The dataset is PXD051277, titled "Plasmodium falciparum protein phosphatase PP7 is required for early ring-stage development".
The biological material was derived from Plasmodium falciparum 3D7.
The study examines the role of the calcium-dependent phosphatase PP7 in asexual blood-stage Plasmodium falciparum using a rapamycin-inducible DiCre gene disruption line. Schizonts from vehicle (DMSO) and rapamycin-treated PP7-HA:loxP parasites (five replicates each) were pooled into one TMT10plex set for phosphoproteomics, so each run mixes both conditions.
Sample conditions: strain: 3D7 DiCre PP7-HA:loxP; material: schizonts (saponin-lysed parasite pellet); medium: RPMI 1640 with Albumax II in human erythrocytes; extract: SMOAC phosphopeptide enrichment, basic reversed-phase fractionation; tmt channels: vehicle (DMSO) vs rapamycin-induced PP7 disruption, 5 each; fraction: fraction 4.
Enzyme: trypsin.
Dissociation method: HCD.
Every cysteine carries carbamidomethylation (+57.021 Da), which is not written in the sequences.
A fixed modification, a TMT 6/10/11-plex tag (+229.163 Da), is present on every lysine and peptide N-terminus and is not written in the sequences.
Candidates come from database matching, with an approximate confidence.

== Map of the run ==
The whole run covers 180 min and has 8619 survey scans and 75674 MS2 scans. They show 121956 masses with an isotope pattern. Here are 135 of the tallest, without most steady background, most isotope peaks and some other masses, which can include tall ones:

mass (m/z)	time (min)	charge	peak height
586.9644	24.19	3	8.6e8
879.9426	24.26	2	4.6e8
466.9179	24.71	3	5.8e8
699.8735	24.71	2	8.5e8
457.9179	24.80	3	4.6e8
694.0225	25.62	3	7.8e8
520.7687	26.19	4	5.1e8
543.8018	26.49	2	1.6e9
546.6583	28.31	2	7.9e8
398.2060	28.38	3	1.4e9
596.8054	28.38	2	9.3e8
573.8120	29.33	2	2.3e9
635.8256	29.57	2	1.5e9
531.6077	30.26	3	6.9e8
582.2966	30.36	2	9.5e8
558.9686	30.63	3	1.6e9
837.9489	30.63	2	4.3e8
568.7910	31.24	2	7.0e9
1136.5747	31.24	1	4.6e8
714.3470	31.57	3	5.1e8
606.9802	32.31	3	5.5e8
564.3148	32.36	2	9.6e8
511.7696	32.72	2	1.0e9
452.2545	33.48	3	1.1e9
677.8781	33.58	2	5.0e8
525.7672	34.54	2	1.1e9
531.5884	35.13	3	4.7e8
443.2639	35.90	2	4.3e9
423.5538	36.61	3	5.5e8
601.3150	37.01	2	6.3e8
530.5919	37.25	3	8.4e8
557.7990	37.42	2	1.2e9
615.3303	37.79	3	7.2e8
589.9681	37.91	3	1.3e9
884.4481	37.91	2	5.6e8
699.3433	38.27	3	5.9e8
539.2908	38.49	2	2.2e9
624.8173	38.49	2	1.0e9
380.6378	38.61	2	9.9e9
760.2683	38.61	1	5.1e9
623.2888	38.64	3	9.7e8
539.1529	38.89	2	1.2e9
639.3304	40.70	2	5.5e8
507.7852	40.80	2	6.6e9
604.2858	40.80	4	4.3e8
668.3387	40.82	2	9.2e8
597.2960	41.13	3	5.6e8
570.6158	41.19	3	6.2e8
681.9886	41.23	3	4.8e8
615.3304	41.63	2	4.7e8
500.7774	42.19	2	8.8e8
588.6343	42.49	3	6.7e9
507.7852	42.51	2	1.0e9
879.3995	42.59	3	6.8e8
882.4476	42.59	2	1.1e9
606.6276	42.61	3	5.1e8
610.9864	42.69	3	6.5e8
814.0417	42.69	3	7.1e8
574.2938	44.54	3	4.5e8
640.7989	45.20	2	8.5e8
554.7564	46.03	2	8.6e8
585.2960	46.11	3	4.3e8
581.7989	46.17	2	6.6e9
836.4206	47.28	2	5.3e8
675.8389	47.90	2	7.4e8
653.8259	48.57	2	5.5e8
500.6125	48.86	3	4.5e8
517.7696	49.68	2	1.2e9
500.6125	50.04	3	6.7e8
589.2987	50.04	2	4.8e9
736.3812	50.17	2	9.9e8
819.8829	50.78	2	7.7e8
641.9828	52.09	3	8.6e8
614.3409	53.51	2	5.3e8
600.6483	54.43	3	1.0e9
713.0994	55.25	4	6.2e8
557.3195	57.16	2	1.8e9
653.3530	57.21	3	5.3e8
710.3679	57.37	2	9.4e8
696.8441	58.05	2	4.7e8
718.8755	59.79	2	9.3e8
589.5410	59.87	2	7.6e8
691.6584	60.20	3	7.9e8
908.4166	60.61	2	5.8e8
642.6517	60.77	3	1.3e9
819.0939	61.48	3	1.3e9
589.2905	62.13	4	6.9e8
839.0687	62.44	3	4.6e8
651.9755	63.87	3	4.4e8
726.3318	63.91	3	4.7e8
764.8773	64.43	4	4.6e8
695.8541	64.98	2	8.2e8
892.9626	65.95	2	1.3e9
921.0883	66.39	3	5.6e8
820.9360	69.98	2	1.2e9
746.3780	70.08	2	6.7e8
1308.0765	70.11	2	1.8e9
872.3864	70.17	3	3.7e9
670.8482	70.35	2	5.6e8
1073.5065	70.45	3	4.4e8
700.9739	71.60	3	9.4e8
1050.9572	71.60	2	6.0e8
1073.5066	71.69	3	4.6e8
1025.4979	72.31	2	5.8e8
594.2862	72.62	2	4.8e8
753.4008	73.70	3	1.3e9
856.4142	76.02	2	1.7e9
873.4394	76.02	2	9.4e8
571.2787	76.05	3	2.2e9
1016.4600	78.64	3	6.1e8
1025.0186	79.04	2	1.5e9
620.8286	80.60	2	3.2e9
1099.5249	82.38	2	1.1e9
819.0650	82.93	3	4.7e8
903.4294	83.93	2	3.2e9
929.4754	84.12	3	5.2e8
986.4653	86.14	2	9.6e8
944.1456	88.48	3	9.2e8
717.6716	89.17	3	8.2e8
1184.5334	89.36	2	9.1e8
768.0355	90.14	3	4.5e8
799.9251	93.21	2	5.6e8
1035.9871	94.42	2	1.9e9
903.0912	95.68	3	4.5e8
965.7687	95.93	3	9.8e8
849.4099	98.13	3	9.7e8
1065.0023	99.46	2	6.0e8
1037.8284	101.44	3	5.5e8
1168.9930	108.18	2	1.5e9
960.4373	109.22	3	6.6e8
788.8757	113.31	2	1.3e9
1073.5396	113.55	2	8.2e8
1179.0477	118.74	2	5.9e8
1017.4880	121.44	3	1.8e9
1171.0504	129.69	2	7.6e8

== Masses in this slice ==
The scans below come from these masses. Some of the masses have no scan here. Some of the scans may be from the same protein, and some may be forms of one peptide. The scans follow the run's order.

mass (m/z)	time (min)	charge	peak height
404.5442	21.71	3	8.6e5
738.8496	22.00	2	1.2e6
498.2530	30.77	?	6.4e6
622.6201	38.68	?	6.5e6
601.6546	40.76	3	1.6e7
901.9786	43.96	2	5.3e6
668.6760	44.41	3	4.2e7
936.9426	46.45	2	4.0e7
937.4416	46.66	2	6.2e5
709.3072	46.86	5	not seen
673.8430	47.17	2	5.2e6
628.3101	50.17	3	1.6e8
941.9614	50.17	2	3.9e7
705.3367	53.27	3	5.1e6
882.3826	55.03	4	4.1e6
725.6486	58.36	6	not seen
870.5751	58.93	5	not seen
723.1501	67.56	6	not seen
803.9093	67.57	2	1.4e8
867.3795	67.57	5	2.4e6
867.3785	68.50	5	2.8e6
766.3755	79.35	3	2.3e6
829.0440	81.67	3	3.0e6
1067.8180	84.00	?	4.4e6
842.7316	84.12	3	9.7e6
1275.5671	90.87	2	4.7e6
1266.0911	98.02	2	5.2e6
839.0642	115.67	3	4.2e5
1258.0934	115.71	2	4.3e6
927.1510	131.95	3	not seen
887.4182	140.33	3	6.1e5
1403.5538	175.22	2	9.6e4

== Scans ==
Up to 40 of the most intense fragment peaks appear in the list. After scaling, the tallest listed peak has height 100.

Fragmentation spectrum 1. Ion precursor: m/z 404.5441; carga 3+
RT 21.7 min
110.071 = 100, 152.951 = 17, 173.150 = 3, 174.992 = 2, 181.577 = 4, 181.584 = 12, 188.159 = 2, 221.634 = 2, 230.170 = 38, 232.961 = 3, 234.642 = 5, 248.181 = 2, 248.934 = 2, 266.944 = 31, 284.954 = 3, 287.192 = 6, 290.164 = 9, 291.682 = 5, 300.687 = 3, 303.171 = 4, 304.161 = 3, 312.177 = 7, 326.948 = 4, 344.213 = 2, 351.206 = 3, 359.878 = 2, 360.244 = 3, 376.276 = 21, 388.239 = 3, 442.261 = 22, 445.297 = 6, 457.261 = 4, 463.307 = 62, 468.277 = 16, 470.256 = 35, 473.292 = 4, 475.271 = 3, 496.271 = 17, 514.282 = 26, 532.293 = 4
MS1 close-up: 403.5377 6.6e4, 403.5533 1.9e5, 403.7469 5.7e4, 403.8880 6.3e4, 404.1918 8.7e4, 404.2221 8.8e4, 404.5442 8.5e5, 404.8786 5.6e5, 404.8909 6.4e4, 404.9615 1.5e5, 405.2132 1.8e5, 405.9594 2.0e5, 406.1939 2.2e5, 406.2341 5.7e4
Annotated peaks: y1 +K = 376.276 | b1 +G = 287.192 | b2 +T = 388.239 | b3 +S = 475.271 | b4 +G = 532.293 | y2-H3PO4 = 445.297 | y3-H3PO4++ = 291.682 | b3-H2O = 457.261 | b4-H2O = 514.282 | a2 = 360.244 | imm(H) = 110.071 | cleaved tag = 230.170
Possible identities:
* GTSGHS(+79.97)K, 50%
* GTS(+79.97)GHSK, 45%
These differ only in where the modification sits.

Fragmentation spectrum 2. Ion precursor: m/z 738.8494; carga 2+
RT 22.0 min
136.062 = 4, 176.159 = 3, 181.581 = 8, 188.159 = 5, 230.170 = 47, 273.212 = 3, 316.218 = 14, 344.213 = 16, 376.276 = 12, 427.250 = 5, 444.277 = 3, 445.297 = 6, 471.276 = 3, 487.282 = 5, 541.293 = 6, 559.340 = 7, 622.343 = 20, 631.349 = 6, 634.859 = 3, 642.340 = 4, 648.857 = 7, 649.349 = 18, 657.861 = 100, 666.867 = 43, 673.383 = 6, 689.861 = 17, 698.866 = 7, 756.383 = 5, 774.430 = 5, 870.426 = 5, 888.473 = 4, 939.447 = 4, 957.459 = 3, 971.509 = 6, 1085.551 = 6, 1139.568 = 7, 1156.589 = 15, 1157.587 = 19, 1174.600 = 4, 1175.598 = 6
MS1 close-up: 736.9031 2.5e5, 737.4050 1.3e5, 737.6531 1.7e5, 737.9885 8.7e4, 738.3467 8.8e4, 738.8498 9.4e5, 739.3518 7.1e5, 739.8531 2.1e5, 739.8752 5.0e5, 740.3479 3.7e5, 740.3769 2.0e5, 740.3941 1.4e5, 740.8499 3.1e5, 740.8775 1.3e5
Annotated peaks: y1 +K = 376.276 | b1 +N = 344.213 | y2-H3PO4 = 445.297 | y3-H3PO4 = 559.340 | y4-H3PO4 = 673.383 | y5-H3PO4 = 774.430 | y6-H3PO4 = 888.473 | b2-CH4SO = 427.250 | b3-CH4SO = 541.293 | b4-CH4SO = 642.340 | b5-CH4SO = 756.383 | b6-CH4SO = 870.426 | a1 = 316.218 | prec-H3PO4++ = 689.861 | cleaved tag = 230.170
Possible identities:
* NM(+15.99)NTNNS(+79.97)K, 99%

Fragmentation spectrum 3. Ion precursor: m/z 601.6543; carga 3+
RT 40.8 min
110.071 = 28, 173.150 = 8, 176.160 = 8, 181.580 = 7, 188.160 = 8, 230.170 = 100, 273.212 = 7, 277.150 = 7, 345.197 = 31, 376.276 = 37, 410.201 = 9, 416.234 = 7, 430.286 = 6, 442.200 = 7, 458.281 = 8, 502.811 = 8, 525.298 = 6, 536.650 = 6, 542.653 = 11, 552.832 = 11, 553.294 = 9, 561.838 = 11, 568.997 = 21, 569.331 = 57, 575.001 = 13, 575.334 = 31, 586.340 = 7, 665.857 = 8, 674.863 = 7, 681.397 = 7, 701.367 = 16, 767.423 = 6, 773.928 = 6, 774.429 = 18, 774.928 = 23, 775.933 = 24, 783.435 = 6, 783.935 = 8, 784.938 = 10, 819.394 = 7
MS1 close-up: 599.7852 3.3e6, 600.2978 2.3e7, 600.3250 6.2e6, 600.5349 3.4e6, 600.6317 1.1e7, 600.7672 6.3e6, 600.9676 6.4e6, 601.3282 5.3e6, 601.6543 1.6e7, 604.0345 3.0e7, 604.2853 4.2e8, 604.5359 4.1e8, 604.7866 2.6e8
Annotated peaks: y1 +K = 376.276 | b1 +D = 345.197 | b2 +L = 458.281 | b3 +Q = 586.340 | b4 +D = 701.367 | y5-H3PO4++ = 502.811 | a2 = 430.286 | prec-H3PO4+++ = 568.997 | cleaved tag = 230.170
Possible identities:
* DLQDS(+79.97)KSDK, 55%
* DLQDSKS(+79.97)DK, 45%
These differ only in where the modification sits.

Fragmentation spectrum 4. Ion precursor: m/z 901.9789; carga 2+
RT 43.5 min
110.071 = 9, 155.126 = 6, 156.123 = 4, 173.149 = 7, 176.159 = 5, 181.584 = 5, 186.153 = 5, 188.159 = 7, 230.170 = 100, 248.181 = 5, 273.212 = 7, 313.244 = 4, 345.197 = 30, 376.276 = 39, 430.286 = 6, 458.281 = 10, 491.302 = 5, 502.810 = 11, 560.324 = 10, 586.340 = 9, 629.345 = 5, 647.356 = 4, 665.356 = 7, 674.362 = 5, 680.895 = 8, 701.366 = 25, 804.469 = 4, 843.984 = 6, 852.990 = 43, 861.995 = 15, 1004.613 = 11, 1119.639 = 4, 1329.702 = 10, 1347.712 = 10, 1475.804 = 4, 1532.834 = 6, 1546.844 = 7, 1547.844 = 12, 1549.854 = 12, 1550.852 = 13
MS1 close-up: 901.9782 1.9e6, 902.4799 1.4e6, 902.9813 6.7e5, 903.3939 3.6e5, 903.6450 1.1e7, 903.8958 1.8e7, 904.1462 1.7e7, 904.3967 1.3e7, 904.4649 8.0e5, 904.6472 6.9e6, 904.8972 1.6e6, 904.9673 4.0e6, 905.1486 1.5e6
Annotated peaks: y1 +K = 376.276 | y2 +D = 491.302 | b1 +D = 345.197 | b2 +L = 458.281 | b3 +Q = 586.340 | b4 +D = 701.366 | y3-H3PO4 = 560.324 | y5-H3PO4 = 1004.613 | y5-H3PO4++ = 502.810 | y6-H3PO4 = 1119.639 | y8-H3PO4++ = 680.895 | b8-H3PO4 = 1329.702 | b8-H3PO4++ = 665.356 | a2 = 430.286 | prec-H3PO4++ = 852.990 | cleaved tag = 230.170
Possible identities:
* DLQDSKS(+79.97)DK, 60%
* DLQDS(+79.97)KSDK, 40%
These differ only in where the modification sits.

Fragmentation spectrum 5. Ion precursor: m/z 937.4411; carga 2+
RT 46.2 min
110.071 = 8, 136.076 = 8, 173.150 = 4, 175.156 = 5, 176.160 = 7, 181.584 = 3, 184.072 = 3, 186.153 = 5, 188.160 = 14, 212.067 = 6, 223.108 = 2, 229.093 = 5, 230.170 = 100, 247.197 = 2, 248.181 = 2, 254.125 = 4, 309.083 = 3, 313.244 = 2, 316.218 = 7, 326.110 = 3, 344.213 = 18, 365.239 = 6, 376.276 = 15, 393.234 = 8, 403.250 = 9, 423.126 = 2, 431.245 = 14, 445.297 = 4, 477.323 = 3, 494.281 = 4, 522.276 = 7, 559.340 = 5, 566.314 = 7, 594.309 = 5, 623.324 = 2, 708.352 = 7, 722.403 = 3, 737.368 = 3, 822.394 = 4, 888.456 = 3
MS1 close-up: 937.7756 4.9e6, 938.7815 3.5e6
Annotated peaks: y1 +K = 376.276 | y2 +T = 477.323 | b1 +Y = 393.234 | b2 +E = 522.276 | b3 +T = 623.324 | b4 +N = 737.368 | a1 = 365.239 | a2 = 494.281 | imm(Y) = 136.076 | cleaved tag = 230.170
Possible identities:
* YETNQS(+79.97)YNSTK selected as M+1, 35%
* YETNQSYNS(+79.97)TK selected as M+1, 25%
* YETNQSY(+79.97)NSTK selected as M+1, 20%
These differ only in where the modification sits.

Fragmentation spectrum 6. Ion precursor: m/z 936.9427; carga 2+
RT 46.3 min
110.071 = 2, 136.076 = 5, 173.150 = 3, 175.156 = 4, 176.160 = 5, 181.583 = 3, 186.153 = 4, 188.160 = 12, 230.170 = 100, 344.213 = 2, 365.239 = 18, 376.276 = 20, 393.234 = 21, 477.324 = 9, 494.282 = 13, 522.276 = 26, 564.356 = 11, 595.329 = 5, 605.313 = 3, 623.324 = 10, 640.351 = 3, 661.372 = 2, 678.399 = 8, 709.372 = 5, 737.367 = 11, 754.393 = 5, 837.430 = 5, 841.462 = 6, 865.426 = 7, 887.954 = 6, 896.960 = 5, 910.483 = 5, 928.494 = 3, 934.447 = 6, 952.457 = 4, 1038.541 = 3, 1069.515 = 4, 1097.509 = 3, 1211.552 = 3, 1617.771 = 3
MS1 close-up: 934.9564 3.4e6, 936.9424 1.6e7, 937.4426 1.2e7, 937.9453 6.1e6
Annotated peaks: y1 +K = 376.276 | y2 +T = 477.324 | y3 +S = 564.356 | y4 +N = 678.399 | y5 +Y = 841.462 | b1 +Y = 393.234 | b2 +E = 522.276 | b3 +T = 623.324 | b4 +N = 737.367 | b5 +Q = 865.426 | y4-NH3 = 661.372 | y6-H3PO4 = 910.483 | y7-H3PO4 = 1038.541 | b3-H2O = 605.313 | b6-H3PO4 = 934.447 | b7-H3PO4 = 1097.509 | b8-H3PO4 = 1211.552 | a1 = 365.239 | a2 = 494.282 | a3 = 595.329 | a4 = 709.372 | a5 = 837.430 | prec-H3PO4++ = 887.954 | imm(Y) = 136.076 | cleaved tag = 230.170
Possible identities:
* YETNQS(+79.97)YNSTK, 99%

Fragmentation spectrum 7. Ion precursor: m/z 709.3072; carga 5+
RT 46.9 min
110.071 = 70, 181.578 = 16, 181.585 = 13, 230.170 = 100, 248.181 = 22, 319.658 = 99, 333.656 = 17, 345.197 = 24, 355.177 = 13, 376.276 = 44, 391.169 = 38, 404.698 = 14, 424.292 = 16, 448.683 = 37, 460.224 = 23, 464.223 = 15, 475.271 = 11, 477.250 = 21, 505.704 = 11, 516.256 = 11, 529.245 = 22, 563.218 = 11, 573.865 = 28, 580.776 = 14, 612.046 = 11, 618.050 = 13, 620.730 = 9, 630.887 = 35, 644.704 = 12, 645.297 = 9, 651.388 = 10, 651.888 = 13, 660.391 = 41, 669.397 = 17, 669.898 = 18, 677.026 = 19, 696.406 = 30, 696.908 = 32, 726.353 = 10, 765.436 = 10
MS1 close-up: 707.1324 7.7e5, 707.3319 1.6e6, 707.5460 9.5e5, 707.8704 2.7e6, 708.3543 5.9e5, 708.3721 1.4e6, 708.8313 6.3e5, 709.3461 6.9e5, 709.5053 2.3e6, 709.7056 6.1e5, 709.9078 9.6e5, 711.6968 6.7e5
Annotated peaks: y1 +K = 376.276 | y3++ +NK = 424.292 | y6++ +GIE = 573.865 | y7++ +N = 630.887 | y8++ +M = 696.406 | b1 +D = 345.197 | b2 +D = 460.224 | b3-H3PO4 = 529.245 | b4-H3PO4++ = 333.656 | b5-H3PO4++ = 391.169 | b6-H3PO4++ = 448.683 | b7-H3PO4++ = 505.704 | b8-H3PO4++ = 563.218 | b9-H3PO4++ = 620.730 | imm(H) = 110.071 | cleaved tag = 230.170 | y8++ isotope = 696.908
Possible identities:
* DDS(+79.97)HDDNDDGDNM(+15.99)ENHMNGIENKK, 75%
* DDS(+79.97)HDDNDDGDNMENHM(+15.99)NGIENKK, 20%
These differ only in where the modification sits.

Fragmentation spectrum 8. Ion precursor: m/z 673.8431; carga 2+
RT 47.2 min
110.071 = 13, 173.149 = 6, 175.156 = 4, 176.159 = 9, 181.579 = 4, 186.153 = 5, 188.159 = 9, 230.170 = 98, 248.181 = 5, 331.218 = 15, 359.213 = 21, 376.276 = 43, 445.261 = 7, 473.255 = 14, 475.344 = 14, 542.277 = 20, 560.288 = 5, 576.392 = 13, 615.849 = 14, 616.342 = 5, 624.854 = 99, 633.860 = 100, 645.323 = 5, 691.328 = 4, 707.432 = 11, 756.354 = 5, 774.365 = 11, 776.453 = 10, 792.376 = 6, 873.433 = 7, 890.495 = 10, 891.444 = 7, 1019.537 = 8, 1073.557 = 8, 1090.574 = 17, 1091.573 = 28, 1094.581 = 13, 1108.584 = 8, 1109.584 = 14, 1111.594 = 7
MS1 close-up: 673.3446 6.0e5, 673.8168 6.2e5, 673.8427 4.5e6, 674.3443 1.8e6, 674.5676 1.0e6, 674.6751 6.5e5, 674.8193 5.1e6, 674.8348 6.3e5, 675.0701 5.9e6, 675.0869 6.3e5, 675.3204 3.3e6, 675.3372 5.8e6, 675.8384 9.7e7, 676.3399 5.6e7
Annotated peaks: y1 +K = 376.276 | y2 +V = 475.344 | y3 +T = 576.392 | y4 +M = 707.432 | b1 +E = 359.213 | b2 +N = 473.255 | y5-H3PO4 = 776.453 | y6-H3PO4 = 890.495 | b3-H3PO4 = 542.277 | b5-H3PO4 = 774.365 | b6-H3PO4 = 873.433 | a1 = 331.218 | a2 = 445.261 | prec-H3PO4++ = 624.854 | cleaved tag = 230.170
Possible identities:
* ENS(+79.97)MTVK, 80%
* ENSMT(+79.97)VK, 15%
These differ only in where the modification sits.

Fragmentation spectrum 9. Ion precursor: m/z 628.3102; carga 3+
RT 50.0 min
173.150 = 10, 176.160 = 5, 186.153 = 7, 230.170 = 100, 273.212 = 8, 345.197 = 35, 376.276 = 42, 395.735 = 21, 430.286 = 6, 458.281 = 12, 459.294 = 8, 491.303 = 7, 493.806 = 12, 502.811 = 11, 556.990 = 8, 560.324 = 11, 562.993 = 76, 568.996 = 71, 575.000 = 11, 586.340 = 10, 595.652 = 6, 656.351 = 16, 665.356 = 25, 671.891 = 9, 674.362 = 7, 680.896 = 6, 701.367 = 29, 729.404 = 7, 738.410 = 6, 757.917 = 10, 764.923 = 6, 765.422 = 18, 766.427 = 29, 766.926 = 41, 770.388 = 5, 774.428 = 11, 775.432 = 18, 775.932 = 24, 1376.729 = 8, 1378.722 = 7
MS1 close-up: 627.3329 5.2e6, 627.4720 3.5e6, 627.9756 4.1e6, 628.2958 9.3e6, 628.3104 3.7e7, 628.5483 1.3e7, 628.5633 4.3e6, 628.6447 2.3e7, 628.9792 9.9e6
Annotated peaks: y1 +K = 376.276 | y2 +D = 491.303 | b1 +D = 345.197 | b2 +L = 458.281 | b3 +Q = 586.340 | b4 +D = 701.367 | y3-H3PO4 = 560.324 | y4-H3PO4++ = 459.294 | b5-H3PO4 = 770.388 | a2 = 430.286 | prec-H3PO4+++ = 595.652 | cleaved tag = 230.170
Possible identities:
* DLQDS(+79.97)KS(+79.97)DK, 99%

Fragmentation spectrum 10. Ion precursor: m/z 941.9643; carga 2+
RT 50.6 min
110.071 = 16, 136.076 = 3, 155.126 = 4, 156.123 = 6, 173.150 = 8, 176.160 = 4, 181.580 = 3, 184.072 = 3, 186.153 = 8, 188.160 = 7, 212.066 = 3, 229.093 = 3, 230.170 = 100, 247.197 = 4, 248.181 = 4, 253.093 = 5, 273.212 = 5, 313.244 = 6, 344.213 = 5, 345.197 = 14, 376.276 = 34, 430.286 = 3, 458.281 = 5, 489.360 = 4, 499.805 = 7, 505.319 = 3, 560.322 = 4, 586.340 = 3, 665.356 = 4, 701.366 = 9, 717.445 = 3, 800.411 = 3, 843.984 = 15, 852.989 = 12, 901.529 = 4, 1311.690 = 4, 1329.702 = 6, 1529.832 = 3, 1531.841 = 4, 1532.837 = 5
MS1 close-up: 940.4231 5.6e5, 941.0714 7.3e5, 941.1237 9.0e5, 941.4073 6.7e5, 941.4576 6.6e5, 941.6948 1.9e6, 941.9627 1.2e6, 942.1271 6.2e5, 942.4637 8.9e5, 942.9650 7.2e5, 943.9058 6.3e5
Same neutral mass as scan 9, in a different charge state. Shared peaks include that scan's b1, b2, b3, b4 and y1.
Annotated peaks: y1 +K = 376.276 | b1 +D = 345.197 | b2 +L = 458.281 | b3 +Q = 586.340 | b4 +D = 701.366 | y3-H3PO4 = 560.322 | a2 = 430.286 | cleaved tag = 230.170
Possible identities:
* DLQDS(+79.97)KS(+79.97)DK, 99%

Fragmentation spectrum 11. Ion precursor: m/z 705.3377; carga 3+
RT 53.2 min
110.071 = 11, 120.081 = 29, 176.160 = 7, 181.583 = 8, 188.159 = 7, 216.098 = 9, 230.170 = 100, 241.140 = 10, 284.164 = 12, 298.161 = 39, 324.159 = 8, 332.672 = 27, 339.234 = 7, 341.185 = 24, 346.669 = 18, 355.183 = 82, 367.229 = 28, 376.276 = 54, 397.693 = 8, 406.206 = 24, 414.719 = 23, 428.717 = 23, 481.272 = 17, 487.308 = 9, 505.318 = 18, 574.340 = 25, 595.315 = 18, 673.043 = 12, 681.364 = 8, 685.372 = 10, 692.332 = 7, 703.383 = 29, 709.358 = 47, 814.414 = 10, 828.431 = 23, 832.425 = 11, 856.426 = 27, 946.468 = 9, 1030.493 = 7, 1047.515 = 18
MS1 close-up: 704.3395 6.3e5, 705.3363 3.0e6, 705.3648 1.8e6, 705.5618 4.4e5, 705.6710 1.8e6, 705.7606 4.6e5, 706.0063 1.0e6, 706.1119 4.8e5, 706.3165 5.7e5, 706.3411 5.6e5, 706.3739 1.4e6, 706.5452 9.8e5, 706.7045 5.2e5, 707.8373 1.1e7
Annotated peaks: y1 +K = 376.276 | y2 +E = 505.318 | b1 +H = 367.229 | b2 +N = 481.272 | b2++ = 241.140 | b3 +N = 595.315 | b3++ = 298.161 | b4 +N = 709.358 | b4++ = 355.183 | b5 +F = 856.426 | b5++ = 428.717 | y2-H2O = 487.308 | y3-H3PO4 = 574.340 | y4-H3PO4 = 703.383 | y5-H3PO4 = 832.425 | y6-H3PO4 = 946.468 | y7-H3PO4 = 1047.515 | b4-NH3 = 692.332 | b4-NH3++ = 346.669 | a1 = 339.234 | a4 = 681.364 | a5 = 828.431 | internal TN = 216.098 | imm(H) = 110.071 | imm(F) = 120.081 | cleaved tag = 230.170
Possible identities:
* HNNNFITNEES(+79.97)EK, 99%

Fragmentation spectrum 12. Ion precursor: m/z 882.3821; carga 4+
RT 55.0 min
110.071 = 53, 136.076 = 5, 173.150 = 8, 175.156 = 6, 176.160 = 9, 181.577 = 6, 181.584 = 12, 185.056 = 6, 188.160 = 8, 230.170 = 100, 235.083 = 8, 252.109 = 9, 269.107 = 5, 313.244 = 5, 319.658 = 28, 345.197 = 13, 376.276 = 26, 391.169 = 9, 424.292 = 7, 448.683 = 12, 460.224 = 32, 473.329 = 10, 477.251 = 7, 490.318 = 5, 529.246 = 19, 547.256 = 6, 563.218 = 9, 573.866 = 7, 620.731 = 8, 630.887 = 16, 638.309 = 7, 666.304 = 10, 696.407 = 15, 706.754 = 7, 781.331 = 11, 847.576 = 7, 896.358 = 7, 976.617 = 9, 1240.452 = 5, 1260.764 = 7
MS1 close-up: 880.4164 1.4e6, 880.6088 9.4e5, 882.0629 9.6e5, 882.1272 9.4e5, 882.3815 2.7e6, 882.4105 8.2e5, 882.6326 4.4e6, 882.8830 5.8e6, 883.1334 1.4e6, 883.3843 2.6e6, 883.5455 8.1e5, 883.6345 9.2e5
Annotated peaks: y1 +K = 376.276 | y3 +NK = 847.576 | y3++ = 424.292 | y4 +E = 976.617 | y6++ +GI = 573.866 | y7 +N = 1260.764 | y7++ = 630.887 | y8++ +M = 696.407 | b1 +D = 345.197 | b2 +D = 460.224 | b3-H3PO4 = 529.246 | b4-H3PO4 = 666.304 | b5-H3PO4 = 781.331 | b5-H3PO4++ = 391.169 | b6-H3PO4 = 896.358 | b6-H3PO4++ = 448.683 | b8-H3PO4++ = 563.218 | b9-H3PO4 = 1240.452 | b9-H3PO4++ = 620.731 | b11-H3PO4++ = 706.754 | internal NH = 252.109 | internal HM = 269.107 | imm(H) = 110.071 | cleaved tag = 230.170
Possible identities:
* DDS(+79.97)HDDNDDGDNMENHMNGIENKK, 99%

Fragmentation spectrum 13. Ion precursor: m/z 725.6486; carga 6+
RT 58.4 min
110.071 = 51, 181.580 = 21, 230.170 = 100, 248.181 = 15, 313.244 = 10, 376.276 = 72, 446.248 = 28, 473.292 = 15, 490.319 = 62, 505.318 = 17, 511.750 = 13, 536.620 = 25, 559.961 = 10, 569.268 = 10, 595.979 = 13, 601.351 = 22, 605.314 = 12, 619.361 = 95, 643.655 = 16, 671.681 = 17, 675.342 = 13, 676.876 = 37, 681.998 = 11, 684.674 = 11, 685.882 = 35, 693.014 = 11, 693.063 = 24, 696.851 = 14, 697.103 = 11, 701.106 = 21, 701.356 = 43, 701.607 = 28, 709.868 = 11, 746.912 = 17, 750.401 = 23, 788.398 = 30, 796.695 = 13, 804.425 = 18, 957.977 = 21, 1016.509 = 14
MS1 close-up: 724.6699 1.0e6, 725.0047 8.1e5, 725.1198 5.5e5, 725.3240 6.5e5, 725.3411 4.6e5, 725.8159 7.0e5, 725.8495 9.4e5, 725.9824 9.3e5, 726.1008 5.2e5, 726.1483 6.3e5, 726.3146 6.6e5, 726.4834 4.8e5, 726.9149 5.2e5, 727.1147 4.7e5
Annotated peaks: y1 +K = 376.276 | y2 +N = 490.319 | y3 +E = 619.361 | b5++ = 446.248 | b8++ +EKD = 746.912 | b9++ +D = 804.425 | b9+++ = 536.620 | y2-NH3 = 473.292 | y3-H2O = 601.351 | imm(H) = 110.071 | cleaved tag = 230.170
Possible identities:
* RNIYDEKDDS(+79.97)HDDNDDGDNM(+15.99)ENHM(+15.99)NGIENK, 60%

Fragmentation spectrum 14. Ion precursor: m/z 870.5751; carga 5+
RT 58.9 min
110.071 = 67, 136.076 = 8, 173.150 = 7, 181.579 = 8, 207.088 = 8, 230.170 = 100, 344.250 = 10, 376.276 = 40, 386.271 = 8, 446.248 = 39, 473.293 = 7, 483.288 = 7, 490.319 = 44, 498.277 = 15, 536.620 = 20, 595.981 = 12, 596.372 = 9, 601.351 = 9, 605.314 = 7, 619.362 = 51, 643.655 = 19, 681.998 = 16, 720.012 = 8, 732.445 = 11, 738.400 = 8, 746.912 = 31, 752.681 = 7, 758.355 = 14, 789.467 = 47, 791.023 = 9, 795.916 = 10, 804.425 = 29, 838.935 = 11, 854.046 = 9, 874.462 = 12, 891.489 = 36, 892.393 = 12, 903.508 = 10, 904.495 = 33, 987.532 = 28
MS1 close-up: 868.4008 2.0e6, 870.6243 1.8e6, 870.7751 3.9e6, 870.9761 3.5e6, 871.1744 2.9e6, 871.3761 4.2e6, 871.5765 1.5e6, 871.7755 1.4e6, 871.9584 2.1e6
Annotated peaks: y1 +K = 376.276 | y2 +N = 490.319 | y3 +E = 619.362 | y4 +I = 732.445 | y5 +G = 789.467 | y6 +N = 903.508 | b1 +R = 386.271 | b5 = 891.489 | b5++ = 446.248 | b8++ +EKD = 746.912 | b8+++ = 498.277 | b9++ +D = 804.425 | b9+++ = 536.620 | y2-NH3 = 473.293 | y3-H2O = 601.351 | b2-NH3 = 483.288 | b3-NH3 = 596.372 | b5-NH3 = 874.462 | b8-NH3++ = 738.400 | b9-NH3++ = 795.916 | b10-H3PO4++ = 838.935 | imm(H) = 110.071 | imm(Y) = 136.076 | cleaved tag = 230.170
Possible identities:
* RNIYDEKDDS(+79.97)HDDNDDGDNM(+15.99)ENHM(+15.99)NGIENK, 90%

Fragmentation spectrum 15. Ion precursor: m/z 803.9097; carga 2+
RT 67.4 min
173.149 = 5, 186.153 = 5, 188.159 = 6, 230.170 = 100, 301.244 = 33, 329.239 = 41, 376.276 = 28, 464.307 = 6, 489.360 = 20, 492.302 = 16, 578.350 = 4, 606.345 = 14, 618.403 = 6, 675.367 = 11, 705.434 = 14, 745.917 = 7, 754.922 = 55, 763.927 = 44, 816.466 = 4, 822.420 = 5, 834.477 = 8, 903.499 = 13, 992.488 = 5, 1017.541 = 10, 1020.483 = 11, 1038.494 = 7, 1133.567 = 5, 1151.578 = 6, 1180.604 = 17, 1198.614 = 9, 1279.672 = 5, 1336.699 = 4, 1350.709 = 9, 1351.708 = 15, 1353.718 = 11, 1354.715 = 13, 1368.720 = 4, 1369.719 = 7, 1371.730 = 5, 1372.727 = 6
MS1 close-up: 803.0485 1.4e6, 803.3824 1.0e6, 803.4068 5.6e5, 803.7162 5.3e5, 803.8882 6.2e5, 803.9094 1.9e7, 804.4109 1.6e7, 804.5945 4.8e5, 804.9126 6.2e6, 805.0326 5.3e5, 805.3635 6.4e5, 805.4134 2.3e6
Annotated peaks: y1 +K = 376.276 | y2 +L = 489.360 | y3 +E = 618.403 | y4 +S = 705.434 | y5 +E = 834.477 | b1 +V = 329.239 | b2 +Y = 492.302 | b3 +N = 606.345 | y5-H2O = 816.466 | y6-H3PO4 = 903.499 | y7-H3PO4 = 1017.541 | y8-H3PO4 = 1180.604 | b4-H3PO4 = 675.367 | b7-H3PO4 = 1020.483 | b8-H3PO4 = 1133.567 | a1 = 301.244 | a2 = 464.307 | a3 = 578.350 | prec-H3PO4++ = 754.922 | cleaved tag = 230.170
Possible identities:
* VYNS(+79.97)ESELK, 95%

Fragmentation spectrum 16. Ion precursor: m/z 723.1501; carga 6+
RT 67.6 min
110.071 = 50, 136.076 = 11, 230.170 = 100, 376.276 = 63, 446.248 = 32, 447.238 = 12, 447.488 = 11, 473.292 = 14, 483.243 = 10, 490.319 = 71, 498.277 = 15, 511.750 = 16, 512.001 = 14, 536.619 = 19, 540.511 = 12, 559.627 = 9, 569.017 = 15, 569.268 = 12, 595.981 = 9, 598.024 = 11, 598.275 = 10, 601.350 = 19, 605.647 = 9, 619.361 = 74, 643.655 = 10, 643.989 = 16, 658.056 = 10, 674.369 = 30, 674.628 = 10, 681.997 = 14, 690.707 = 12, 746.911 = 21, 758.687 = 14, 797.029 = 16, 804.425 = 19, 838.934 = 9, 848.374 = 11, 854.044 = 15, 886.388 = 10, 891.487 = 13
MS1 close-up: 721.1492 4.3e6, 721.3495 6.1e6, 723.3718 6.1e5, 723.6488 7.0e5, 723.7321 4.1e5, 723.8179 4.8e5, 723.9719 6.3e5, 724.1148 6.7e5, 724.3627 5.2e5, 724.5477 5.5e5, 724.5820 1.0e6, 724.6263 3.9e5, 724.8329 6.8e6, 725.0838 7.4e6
Annotated peaks: y1 +K = 376.276 | y2 +N = 490.319 | y3 +E = 619.361 | b5 = 891.487 | b5++ = 446.248 | b8++ +EKD = 746.911 | b8+++ = 498.277 | b9++ +D = 804.425 | b9+++ = 536.619 | y2-NH3 = 473.292 | y3-H2O = 601.350 | b10-H3PO4++ = 838.934 | imm(H) = 110.071 | imm(Y) = 136.076 | cleaved tag = 230.170
Possible identities:
* RNIYDEKDDS(+79.97)HDDNDDGDNMENHM(+15.99)NGIENK selected as M+1, 65%
* RNIYDEKDDS(+79.97)HDDNDDGDNM(+15.99)ENHMNGIENK selected as M+1, 20%
These differ only in where the modification sits.

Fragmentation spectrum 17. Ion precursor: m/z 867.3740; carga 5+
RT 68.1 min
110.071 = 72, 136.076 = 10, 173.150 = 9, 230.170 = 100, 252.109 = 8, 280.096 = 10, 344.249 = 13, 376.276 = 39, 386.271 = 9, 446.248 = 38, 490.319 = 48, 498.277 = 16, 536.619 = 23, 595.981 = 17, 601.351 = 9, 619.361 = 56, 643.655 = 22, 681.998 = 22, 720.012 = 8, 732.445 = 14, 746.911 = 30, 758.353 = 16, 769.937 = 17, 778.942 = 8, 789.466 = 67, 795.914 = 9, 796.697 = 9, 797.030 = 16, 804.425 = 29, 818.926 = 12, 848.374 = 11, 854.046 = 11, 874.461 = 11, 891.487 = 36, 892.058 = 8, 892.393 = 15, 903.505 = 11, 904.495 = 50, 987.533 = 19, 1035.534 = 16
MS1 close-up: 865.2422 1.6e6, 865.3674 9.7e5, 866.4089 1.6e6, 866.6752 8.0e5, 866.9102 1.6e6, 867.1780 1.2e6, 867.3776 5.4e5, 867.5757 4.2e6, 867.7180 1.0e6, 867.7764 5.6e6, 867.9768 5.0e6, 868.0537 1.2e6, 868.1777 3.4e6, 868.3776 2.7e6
Against scan 14, this peptide measures about 16.01 Da lighter. The peaks in common include scan 14's b9++, b9+++, y1, y2, y3, y4, y5 and y6.
Annotated peaks: y1 +K = 376.276 | y2 +N = 490.319 | y3 +E = 619.361 | y4 +I = 732.445 | y5 +G = 789.466 | y6 +N = 903.505 | b1 +R = 386.271 | b5 = 891.487 | b5++ = 446.248 | b8++ +EKD = 746.911 | b8+++ = 498.277 | b9++ +D = 804.425 | b9+++ = 536.619 | y3-H2O = 601.351 | b5-NH3 = 874.461 | b9-NH3++ = 795.914 | internal NH = 252.109 | imm(H) = 110.071 | imm(Y) = 136.076 | cleaved tag = 230.170
Possible identities:
* RNIYDEKDDS(+79.97)HDDNDDGDNMENHM(+15.99)NGIENK, 50%
* RNIYDEKDDS(+79.97)HDDNDDGDNM(+15.99)ENHMNGIENK, 40%
These differ only in where the modification sits.

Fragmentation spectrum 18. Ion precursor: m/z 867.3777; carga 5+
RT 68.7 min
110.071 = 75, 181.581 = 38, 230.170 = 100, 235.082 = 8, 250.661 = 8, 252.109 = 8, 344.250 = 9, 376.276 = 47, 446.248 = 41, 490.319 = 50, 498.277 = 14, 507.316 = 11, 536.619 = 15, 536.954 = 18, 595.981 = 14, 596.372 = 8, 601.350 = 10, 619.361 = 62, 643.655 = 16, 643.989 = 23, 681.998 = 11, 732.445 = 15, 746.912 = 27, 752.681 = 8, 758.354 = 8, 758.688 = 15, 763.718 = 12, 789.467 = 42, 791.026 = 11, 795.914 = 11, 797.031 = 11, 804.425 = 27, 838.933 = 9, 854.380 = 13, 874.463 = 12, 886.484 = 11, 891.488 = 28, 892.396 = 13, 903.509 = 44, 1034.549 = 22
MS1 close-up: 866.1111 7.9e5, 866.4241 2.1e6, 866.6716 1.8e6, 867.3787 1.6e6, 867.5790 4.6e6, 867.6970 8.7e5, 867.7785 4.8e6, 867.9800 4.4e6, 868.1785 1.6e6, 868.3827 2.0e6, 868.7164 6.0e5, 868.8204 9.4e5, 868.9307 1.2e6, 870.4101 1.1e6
Compared with scan 14, this peptide measures about 15.99 Da lighter. The peaks in common include scan 14's b9++, b9+++, y1, y2, y3, y4, y5 and y6.
Annotated peaks: y1 +K = 376.276 | y2 +N = 490.319 | y3 +E = 619.361 | y4 +I = 732.445 | y5 +G = 789.467 | y6 +N = 903.509 | y7 +M = 1034.549 | b2++ +RN = 250.661 | b5 +IYD = 891.488 | b5++ = 446.248 | b8++ +EKD = 746.912 | b8+++ = 498.277 | b9++ +D = 804.425 | b9+++ = 536.619 | y3-H2O = 601.350 | y6-NH3 = 886.484 | b3-NH3 = 596.372 | b5-NH3 = 874.463 | b9-NH3++ = 795.914 | b10-H3PO4++ = 838.933 | internal NH = 252.109 | imm(H) = 110.071 | cleaved tag = 230.170 | b9+++ isotope = 536.954
Possible identities:
* RNIYDEKDDS(+79.97)HDDNDDGDNM(+15.99)ENHMNGIENK, 90%

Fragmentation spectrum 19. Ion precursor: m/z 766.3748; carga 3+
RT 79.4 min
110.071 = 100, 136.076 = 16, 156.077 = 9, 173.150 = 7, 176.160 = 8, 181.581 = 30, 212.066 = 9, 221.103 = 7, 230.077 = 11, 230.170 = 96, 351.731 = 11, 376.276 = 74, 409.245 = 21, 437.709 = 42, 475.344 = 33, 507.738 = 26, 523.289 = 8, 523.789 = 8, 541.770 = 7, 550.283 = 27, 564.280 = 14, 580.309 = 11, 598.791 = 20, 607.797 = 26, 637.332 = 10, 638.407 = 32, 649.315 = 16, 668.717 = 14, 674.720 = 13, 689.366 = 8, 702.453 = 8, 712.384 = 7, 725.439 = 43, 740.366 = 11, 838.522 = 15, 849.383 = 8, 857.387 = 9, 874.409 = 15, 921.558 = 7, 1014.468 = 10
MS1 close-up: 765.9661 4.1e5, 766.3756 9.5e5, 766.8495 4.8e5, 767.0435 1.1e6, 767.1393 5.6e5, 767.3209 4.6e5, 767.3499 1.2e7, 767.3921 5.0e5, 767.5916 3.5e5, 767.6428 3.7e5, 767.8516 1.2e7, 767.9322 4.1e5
Annotated peaks: y1 +K = 376.276 | y2 +V = 475.344 | y3 +Y = 638.407 | y4 +S = 725.439 | y5 +L = 838.522 | b5 = 874.409 | b5++ = 437.709 | y6-CH4SO = 921.558 | b5-NH3 = 857.387 | b7-H3PO4 = 1014.468 | b7-H3PO4++ = 507.738 | b8-H3PO4++ = 564.280 | b9-H3PO4++ = 607.797 | imm(Y) = 136.076 | cleaved tag = 230.170
Possible identities:
* DREEDAS(+79.97)LSM(+15.99)LSYVK, 98%

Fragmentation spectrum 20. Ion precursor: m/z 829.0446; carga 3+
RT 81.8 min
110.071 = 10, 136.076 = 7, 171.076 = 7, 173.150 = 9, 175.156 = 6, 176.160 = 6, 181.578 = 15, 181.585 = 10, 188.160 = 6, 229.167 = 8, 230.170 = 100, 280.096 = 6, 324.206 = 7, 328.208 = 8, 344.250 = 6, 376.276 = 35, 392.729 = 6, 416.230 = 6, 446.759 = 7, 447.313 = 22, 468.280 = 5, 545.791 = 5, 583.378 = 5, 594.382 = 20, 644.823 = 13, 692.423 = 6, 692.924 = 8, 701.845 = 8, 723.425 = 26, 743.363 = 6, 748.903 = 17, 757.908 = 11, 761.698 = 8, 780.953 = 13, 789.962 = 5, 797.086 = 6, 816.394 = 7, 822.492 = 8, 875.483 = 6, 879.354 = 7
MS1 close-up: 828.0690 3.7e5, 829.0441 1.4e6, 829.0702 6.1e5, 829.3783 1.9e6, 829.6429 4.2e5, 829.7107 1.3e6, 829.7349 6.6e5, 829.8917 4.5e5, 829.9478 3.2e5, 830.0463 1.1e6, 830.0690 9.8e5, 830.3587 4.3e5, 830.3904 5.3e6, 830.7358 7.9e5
Annotated peaks: no assignments
Possible identities: no reliable match

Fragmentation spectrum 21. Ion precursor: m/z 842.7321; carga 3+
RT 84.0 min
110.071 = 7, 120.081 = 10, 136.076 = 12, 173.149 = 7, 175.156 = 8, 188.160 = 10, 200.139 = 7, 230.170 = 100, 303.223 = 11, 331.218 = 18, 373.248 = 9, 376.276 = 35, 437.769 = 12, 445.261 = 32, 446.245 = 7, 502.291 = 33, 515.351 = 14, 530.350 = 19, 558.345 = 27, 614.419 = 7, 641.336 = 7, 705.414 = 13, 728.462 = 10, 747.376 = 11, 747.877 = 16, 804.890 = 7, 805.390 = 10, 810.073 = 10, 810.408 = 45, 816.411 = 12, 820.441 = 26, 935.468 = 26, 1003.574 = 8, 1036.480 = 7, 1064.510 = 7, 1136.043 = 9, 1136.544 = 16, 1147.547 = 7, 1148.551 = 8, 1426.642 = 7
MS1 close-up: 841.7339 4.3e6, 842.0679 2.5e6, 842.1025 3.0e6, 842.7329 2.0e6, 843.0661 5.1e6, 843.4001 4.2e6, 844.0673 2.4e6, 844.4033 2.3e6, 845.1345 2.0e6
Annotated peaks: y1 +K = 376.276 | y4++ +NVR = 373.248 | y5++ +E = 437.769 | y6 +E = 1003.574 | y6++ = 502.291 | y8++ +YD = 641.336 | b1 +T = 331.218 | b2 +N = 445.261 | b3 +L = 558.345 | b4 +F = 705.414 | b5 +D = 820.441 | b6 +D = 935.468 | b7 +E = 1064.510 | y2-NH3 = 515.351 | y3-NH3 = 614.419 | y4-NH3 = 728.462 | y10-H3PO4++ = 747.376 | y11-H3PO4++ = 804.890 | b8-H3PO4 = 1147.547 | a1 = 303.223 | a3 = 530.350 | prec-H3PO4+++ = 810.073 | imm(F) = 120.081 | imm(Y) = 136.076 | cleaved tag = 230.170 | y10-H3PO4++ isotope = 747.877 | y11-H3PO4++ isotope = 805.390 | b8-H3PO4 isotope = 1148.551
Possible identities:
* TNLFDDET(+79.97)YDEENVRK, 99%

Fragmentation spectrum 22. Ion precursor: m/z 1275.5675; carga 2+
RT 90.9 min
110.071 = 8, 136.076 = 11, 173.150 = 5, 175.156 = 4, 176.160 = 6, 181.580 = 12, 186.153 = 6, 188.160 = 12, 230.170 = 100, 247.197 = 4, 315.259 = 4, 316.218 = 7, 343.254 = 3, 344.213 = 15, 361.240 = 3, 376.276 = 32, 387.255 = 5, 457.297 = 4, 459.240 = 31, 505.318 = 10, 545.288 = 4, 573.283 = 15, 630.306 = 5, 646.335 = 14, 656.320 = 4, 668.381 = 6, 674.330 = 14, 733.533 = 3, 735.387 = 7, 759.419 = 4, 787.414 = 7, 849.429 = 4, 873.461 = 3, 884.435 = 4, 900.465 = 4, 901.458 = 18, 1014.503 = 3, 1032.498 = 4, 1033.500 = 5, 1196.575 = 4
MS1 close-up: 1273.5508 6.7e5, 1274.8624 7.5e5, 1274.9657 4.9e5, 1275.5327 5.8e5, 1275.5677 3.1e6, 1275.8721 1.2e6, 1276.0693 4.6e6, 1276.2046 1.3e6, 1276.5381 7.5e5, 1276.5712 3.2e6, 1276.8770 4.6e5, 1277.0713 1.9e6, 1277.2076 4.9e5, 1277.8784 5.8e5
Annotated peaks: y1 +K = 376.276 | y2 +E = 505.318 | y3 +Y = 668.381 | b1 +N = 344.213 | b2 +D = 459.240 | b3 +N = 573.283 | b4 +T = 674.330 | b5 +L = 787.414 | b6 +N = 901.458 | b7 +M = 1032.498 | y5-H3PO4 = 900.465 | b4-H2O = 656.320 | b6-NH3 = 884.435 | a1 = 316.218 | a3 = 545.288 | a4 = 646.335 | a5 = 759.419 | a6 = 873.461 | imm(Y) = 136.076 | cleaved tag = 230.170
Possible identities:
* NDNTLNMYENNS(+79.97)YYEK, 90%
* NDNTLNMY(+79.97)ENNSYYEK, 5%
These differ only in where the modification sits.

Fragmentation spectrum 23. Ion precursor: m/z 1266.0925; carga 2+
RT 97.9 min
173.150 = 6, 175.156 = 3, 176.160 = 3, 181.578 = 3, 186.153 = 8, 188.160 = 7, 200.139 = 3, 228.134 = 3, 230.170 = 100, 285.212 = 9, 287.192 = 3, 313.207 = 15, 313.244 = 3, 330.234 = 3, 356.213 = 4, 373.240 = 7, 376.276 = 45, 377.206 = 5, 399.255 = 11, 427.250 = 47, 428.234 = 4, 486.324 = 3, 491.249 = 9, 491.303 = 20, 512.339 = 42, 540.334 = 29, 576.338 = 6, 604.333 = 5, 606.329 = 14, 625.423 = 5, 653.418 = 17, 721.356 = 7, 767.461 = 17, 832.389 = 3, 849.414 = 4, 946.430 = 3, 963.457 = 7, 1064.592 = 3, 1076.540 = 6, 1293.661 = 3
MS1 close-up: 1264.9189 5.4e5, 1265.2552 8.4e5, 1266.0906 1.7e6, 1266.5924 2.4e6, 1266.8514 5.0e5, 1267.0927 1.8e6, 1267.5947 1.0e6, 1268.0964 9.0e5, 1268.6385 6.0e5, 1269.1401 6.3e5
Annotated peaks: y1 +K = 376.276 | y2 +D = 491.303 | y3 +D = 606.329 | y4 +D = 721.356 | y5 +Q = 849.414 | y6 +N = 963.457 | y7 +I = 1076.540 | b1 +M(+15.99) = 377.206 | b2 +N = 491.249 | b3 +I = 604.333 | y5-NH3 = 832.389 | y6-NH3 = 946.430 | b2-CH4SO = 427.250 | b3-CH4SO = 540.334 | b4-CH4SO = 653.418 | b5-CH4SO = 767.461 | a3 = 576.338 | cleaved tag = 230.170
Possible identities:
* M(+15.99)NIINLS(+79.97)DNDINQDDDK, 99%

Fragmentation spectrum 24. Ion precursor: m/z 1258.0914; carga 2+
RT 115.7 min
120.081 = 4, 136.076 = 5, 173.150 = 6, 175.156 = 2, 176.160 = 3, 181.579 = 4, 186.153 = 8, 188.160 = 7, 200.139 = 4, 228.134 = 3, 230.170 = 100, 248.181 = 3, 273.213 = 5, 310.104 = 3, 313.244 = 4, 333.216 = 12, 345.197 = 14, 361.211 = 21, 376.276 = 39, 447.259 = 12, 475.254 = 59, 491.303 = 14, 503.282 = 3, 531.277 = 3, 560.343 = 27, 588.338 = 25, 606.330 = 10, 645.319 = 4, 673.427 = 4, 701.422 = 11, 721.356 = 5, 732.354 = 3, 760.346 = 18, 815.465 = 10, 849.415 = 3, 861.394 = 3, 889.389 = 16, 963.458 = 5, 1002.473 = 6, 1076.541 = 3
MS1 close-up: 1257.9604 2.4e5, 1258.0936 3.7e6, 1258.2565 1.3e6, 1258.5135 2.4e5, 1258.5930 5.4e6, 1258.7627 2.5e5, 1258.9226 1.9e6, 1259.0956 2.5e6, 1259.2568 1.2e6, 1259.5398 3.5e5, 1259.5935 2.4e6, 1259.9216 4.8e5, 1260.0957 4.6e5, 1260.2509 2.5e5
Relative to scan 23, this peptide measures about 16.00 Da lighter. Shared peaks include that scan's y1, y2, y3, y4, y5, y6 and y7. Shifted by that mass: scan 23's b1 to 361.211, b2 to 475.254, b3 to 588.338.
Annotated peaks: y1 +K = 376.276 | y2 +D = 491.303 | y3 +D = 606.330 | y4 +D = 721.356 | y5 +Q = 849.415 | y6 +N = 963.458 | y7 +I = 1076.541 | b1 +M = 361.211 | b2 +N = 475.254 | b3 +I = 588.338 | b4 +I = 701.422 | b5 +N = 815.465 | a1 = 333.216 | a2 = 447.259 | a3 = 560.343 | a4 = 673.427 | internal NI-CO = 200.139 | internal NI = 228.134 | cleaved tag = 230.170
Possible identities:
* MNIINLS(+79.97)DNDINQDDDK, 99%

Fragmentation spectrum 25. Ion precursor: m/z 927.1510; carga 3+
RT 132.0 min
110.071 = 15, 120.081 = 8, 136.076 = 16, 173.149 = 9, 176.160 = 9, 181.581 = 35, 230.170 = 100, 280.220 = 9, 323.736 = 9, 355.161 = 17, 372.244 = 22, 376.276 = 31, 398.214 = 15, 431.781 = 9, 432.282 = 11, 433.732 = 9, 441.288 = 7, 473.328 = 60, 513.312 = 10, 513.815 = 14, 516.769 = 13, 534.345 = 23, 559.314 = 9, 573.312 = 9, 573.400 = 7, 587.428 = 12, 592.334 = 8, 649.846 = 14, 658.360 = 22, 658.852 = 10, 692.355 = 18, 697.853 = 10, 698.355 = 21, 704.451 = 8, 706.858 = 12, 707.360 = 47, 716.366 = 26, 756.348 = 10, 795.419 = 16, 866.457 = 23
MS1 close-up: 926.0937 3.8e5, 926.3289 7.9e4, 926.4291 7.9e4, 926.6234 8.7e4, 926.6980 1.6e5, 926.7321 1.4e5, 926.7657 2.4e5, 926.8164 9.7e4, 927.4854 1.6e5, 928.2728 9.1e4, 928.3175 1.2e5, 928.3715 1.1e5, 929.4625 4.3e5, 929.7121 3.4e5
Annotated peaks: y1 +K = 376.276 | y3 +GT = 534.345 | y5 +AV = 704.451 | b4 = 658.360 | b5 +H = 795.419 | b5++ = 398.214 | b6 +A = 866.457 | b6++ = 433.732 | b8-H3PO4++ = 516.769 | b9-H3PO4++ = 573.312 | imm(H) = 110.071 | imm(F) = 120.081 | cleaved tag = 230.170
Possible identities:
* VAEEHAPS(+79.97)IVFIDEIDAVGTK selected as M+1, 90%

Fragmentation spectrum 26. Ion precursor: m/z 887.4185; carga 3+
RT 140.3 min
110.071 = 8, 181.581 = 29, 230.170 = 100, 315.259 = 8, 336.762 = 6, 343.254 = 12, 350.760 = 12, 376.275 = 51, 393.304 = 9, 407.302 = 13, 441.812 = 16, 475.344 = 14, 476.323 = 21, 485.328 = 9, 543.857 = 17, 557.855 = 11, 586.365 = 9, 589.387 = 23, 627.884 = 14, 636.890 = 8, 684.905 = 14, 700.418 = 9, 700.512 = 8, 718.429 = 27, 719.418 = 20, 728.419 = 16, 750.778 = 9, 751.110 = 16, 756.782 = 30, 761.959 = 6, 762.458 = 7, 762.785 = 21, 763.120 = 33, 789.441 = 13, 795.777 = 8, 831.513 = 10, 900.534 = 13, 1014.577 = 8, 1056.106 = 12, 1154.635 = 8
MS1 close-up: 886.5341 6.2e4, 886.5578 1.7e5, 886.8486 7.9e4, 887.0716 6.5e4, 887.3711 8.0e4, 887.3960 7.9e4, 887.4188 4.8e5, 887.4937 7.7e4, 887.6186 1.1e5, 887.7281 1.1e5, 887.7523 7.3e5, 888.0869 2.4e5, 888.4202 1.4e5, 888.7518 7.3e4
Annotated peaks: no assignments
Possible identities: no confident match

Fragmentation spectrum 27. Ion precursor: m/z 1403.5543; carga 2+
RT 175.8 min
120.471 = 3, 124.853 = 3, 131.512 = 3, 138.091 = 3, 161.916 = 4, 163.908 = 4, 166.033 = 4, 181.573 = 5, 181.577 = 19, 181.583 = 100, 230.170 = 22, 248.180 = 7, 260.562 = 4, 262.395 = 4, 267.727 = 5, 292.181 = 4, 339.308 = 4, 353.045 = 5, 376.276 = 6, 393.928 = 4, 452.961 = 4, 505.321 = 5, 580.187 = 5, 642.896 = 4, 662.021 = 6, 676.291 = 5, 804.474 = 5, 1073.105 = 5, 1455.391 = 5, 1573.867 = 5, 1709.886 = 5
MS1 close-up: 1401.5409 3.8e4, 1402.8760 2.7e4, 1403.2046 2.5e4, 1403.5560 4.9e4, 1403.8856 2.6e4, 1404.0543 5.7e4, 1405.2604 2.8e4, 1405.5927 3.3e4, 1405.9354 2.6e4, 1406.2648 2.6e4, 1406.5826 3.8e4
Annotated peaks: no assignments
Possible identities: no reliable match

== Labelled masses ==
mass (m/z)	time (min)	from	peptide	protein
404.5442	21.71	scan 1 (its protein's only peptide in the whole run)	GTSGHS(+79.97)K (site uncertain)	26S proteasome regulatory subunit 4 homolog (Q8IJW0) (rests on one peptide)
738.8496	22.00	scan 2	NM(+15.99)NTNNS(+79.97)K	Uncharacterized protein (Q8I1P2)
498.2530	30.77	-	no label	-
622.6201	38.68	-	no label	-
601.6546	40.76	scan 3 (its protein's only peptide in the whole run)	DLQDS(+79.97)KSDK (site uncertain)	Casein kinase II subunit beta (Q8IIW5) (rests on one peptide)
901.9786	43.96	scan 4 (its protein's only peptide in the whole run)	DLQDSKS(+79.97)DK (site uncertain)	Casein kinase II subunit beta (Q8IIW5) (rests on one peptide)
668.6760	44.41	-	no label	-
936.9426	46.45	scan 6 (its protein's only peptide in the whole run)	YETNQS(+79.97)YNSTK	Ras-related protein Rab-5C (Q8I274) (rests on one peptide)
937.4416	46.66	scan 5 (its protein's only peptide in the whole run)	YETNQS(+79.97)YNSTK selected as M+1 (only a guess)	Ras-related protein Rab-5C (Q8I274), if the peptide is right (rests on one peptide)
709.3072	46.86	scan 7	DDS(+79.97)HDDNDDGDNM(+15.99)ENHMNGIENKK (site uncertain)	U5 small nuclear ribonucleoprotein component, putative (Q8IJZ9)
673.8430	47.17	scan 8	ENS(+79.97)MTVK (site uncertain)	Splicing factor Cactin (Q8IAN8)
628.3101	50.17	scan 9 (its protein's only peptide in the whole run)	DLQDS(+79.97)KS(+79.97)DK	Casein kinase II subunit beta (Q8IIW5) (rests on one peptide)
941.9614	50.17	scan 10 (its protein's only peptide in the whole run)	DLQDS(+79.97)KS(+79.97)DK	Casein kinase II subunit beta (Q8IIW5) (rests on one peptide)
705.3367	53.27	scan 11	HNNNFITNEES(+79.97)EK	Uncharacterized protein (Q8I1P2)
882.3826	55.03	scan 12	DDS(+79.97)HDDNDDGDNMENHMNGIENKK	U5 small nuclear ribonucleoprotein component, putative (Q8IJZ9)
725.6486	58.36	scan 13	RNIYDEKDDS(+79.97)HDDNDDGDNM(+15.99)ENHM(+15.99)NGIENK (uncertain)	U5 small nuclear ribonucleoprotein component, putative (Q8IJZ9), if the peptide is right
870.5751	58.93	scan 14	RNIYDEKDDS(+79.97)HDDNDDGDNM(+15.99)ENHM(+15.99)NGIENK	U5 small nuclear ribonucleoprotein component, putative (Q8IJZ9)
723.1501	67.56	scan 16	RNIYDEKDDS(+79.97)HDDNDDGDNMENHM(+15.99)NGIENK selected as M+1 (site uncertain)	U5 small nuclear ribonucleoprotein component, putative (Q8IJZ9)
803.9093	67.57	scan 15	VYNS(+79.97)ESELK	Splicing factor Cactin (Q8IAN8)
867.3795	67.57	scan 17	RNIYDEKDDS(+79.97)HDDNDDGDNMENHM(+15.99)NGIENK (site uncertain)	U5 small nuclear ribonucleoprotein component, putative (Q8IJZ9)
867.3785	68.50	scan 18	RNIYDEKDDS(+79.97)HDDNDDGDNM(+15.99)ENHMNGIENK	U5 small nuclear ribonucleoprotein component, putative (Q8IJZ9)
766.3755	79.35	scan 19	DREEDAS(+79.97)LSM(+15.99)LSYVK	Splicing factor Cactin (Q8IAN8)
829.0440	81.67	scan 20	no label	-
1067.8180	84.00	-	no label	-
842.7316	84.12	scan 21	TNLFDDET(+79.97)YDEENVRK	Uncharacterized protein (Q8I1P2)
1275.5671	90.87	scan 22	NDNTLNMYENNS(+79.97)YYEK (site uncertain)	Uncharacterized protein (Q8I1P2)
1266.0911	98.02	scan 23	M(+15.99)NIINLS(+79.97)DNDINQDDDK	Uncharacterized protein (Q8I1P2)
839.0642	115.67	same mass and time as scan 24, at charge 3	MNIINLS(+79.97)DNDINQDDDK	Uncharacterized protein (Q8I1P2)
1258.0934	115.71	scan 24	MNIINLS(+79.97)DNDINQDDDK	Uncharacterized protein (Q8I1P2)
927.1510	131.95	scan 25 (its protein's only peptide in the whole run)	VAEEHAPS(+79.97)IVFIDEIDAVGTK selected as M+1	26S proteasome regulatory subunit 4 homolog (Q8IJW0) (rests on one peptide)
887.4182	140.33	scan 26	no label	-
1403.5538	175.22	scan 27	no label	-

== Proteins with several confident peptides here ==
- Scans 1 and 25: 2 peptides of 26S proteasome regulatory subunit 4 homolog (PF3D7_1008400, Q8IJW0). These scans cover residues 51-57 and 281-301 of its 448 residues.
- Scans 2, 11, 21, 22, 23 and 24: 5 peptides of Uncharacterized protein (PF3D7_0419500, Q8I1P2). These scans cover residues 82-94, 167-182, 188-204, 289-296 and 310-325 of its 536 residues.
- Scans 7, 12, 14, 16, 17 and 18: 2 peptides of U5 small nuclear ribonucleoprotein component, putative (PF3D7_1003800, Q8IJZ9). These scans cover residues 916-946 of its 1235 residues. Scan 13 may belong here too.
- Scans 8, 15 and 19: 3 peptides of Splicing factor Cactin (PF3D7_0804000, Q8IAN8). These scans cover residues 197-203, 553-561 and 576-590 of its 802 residues.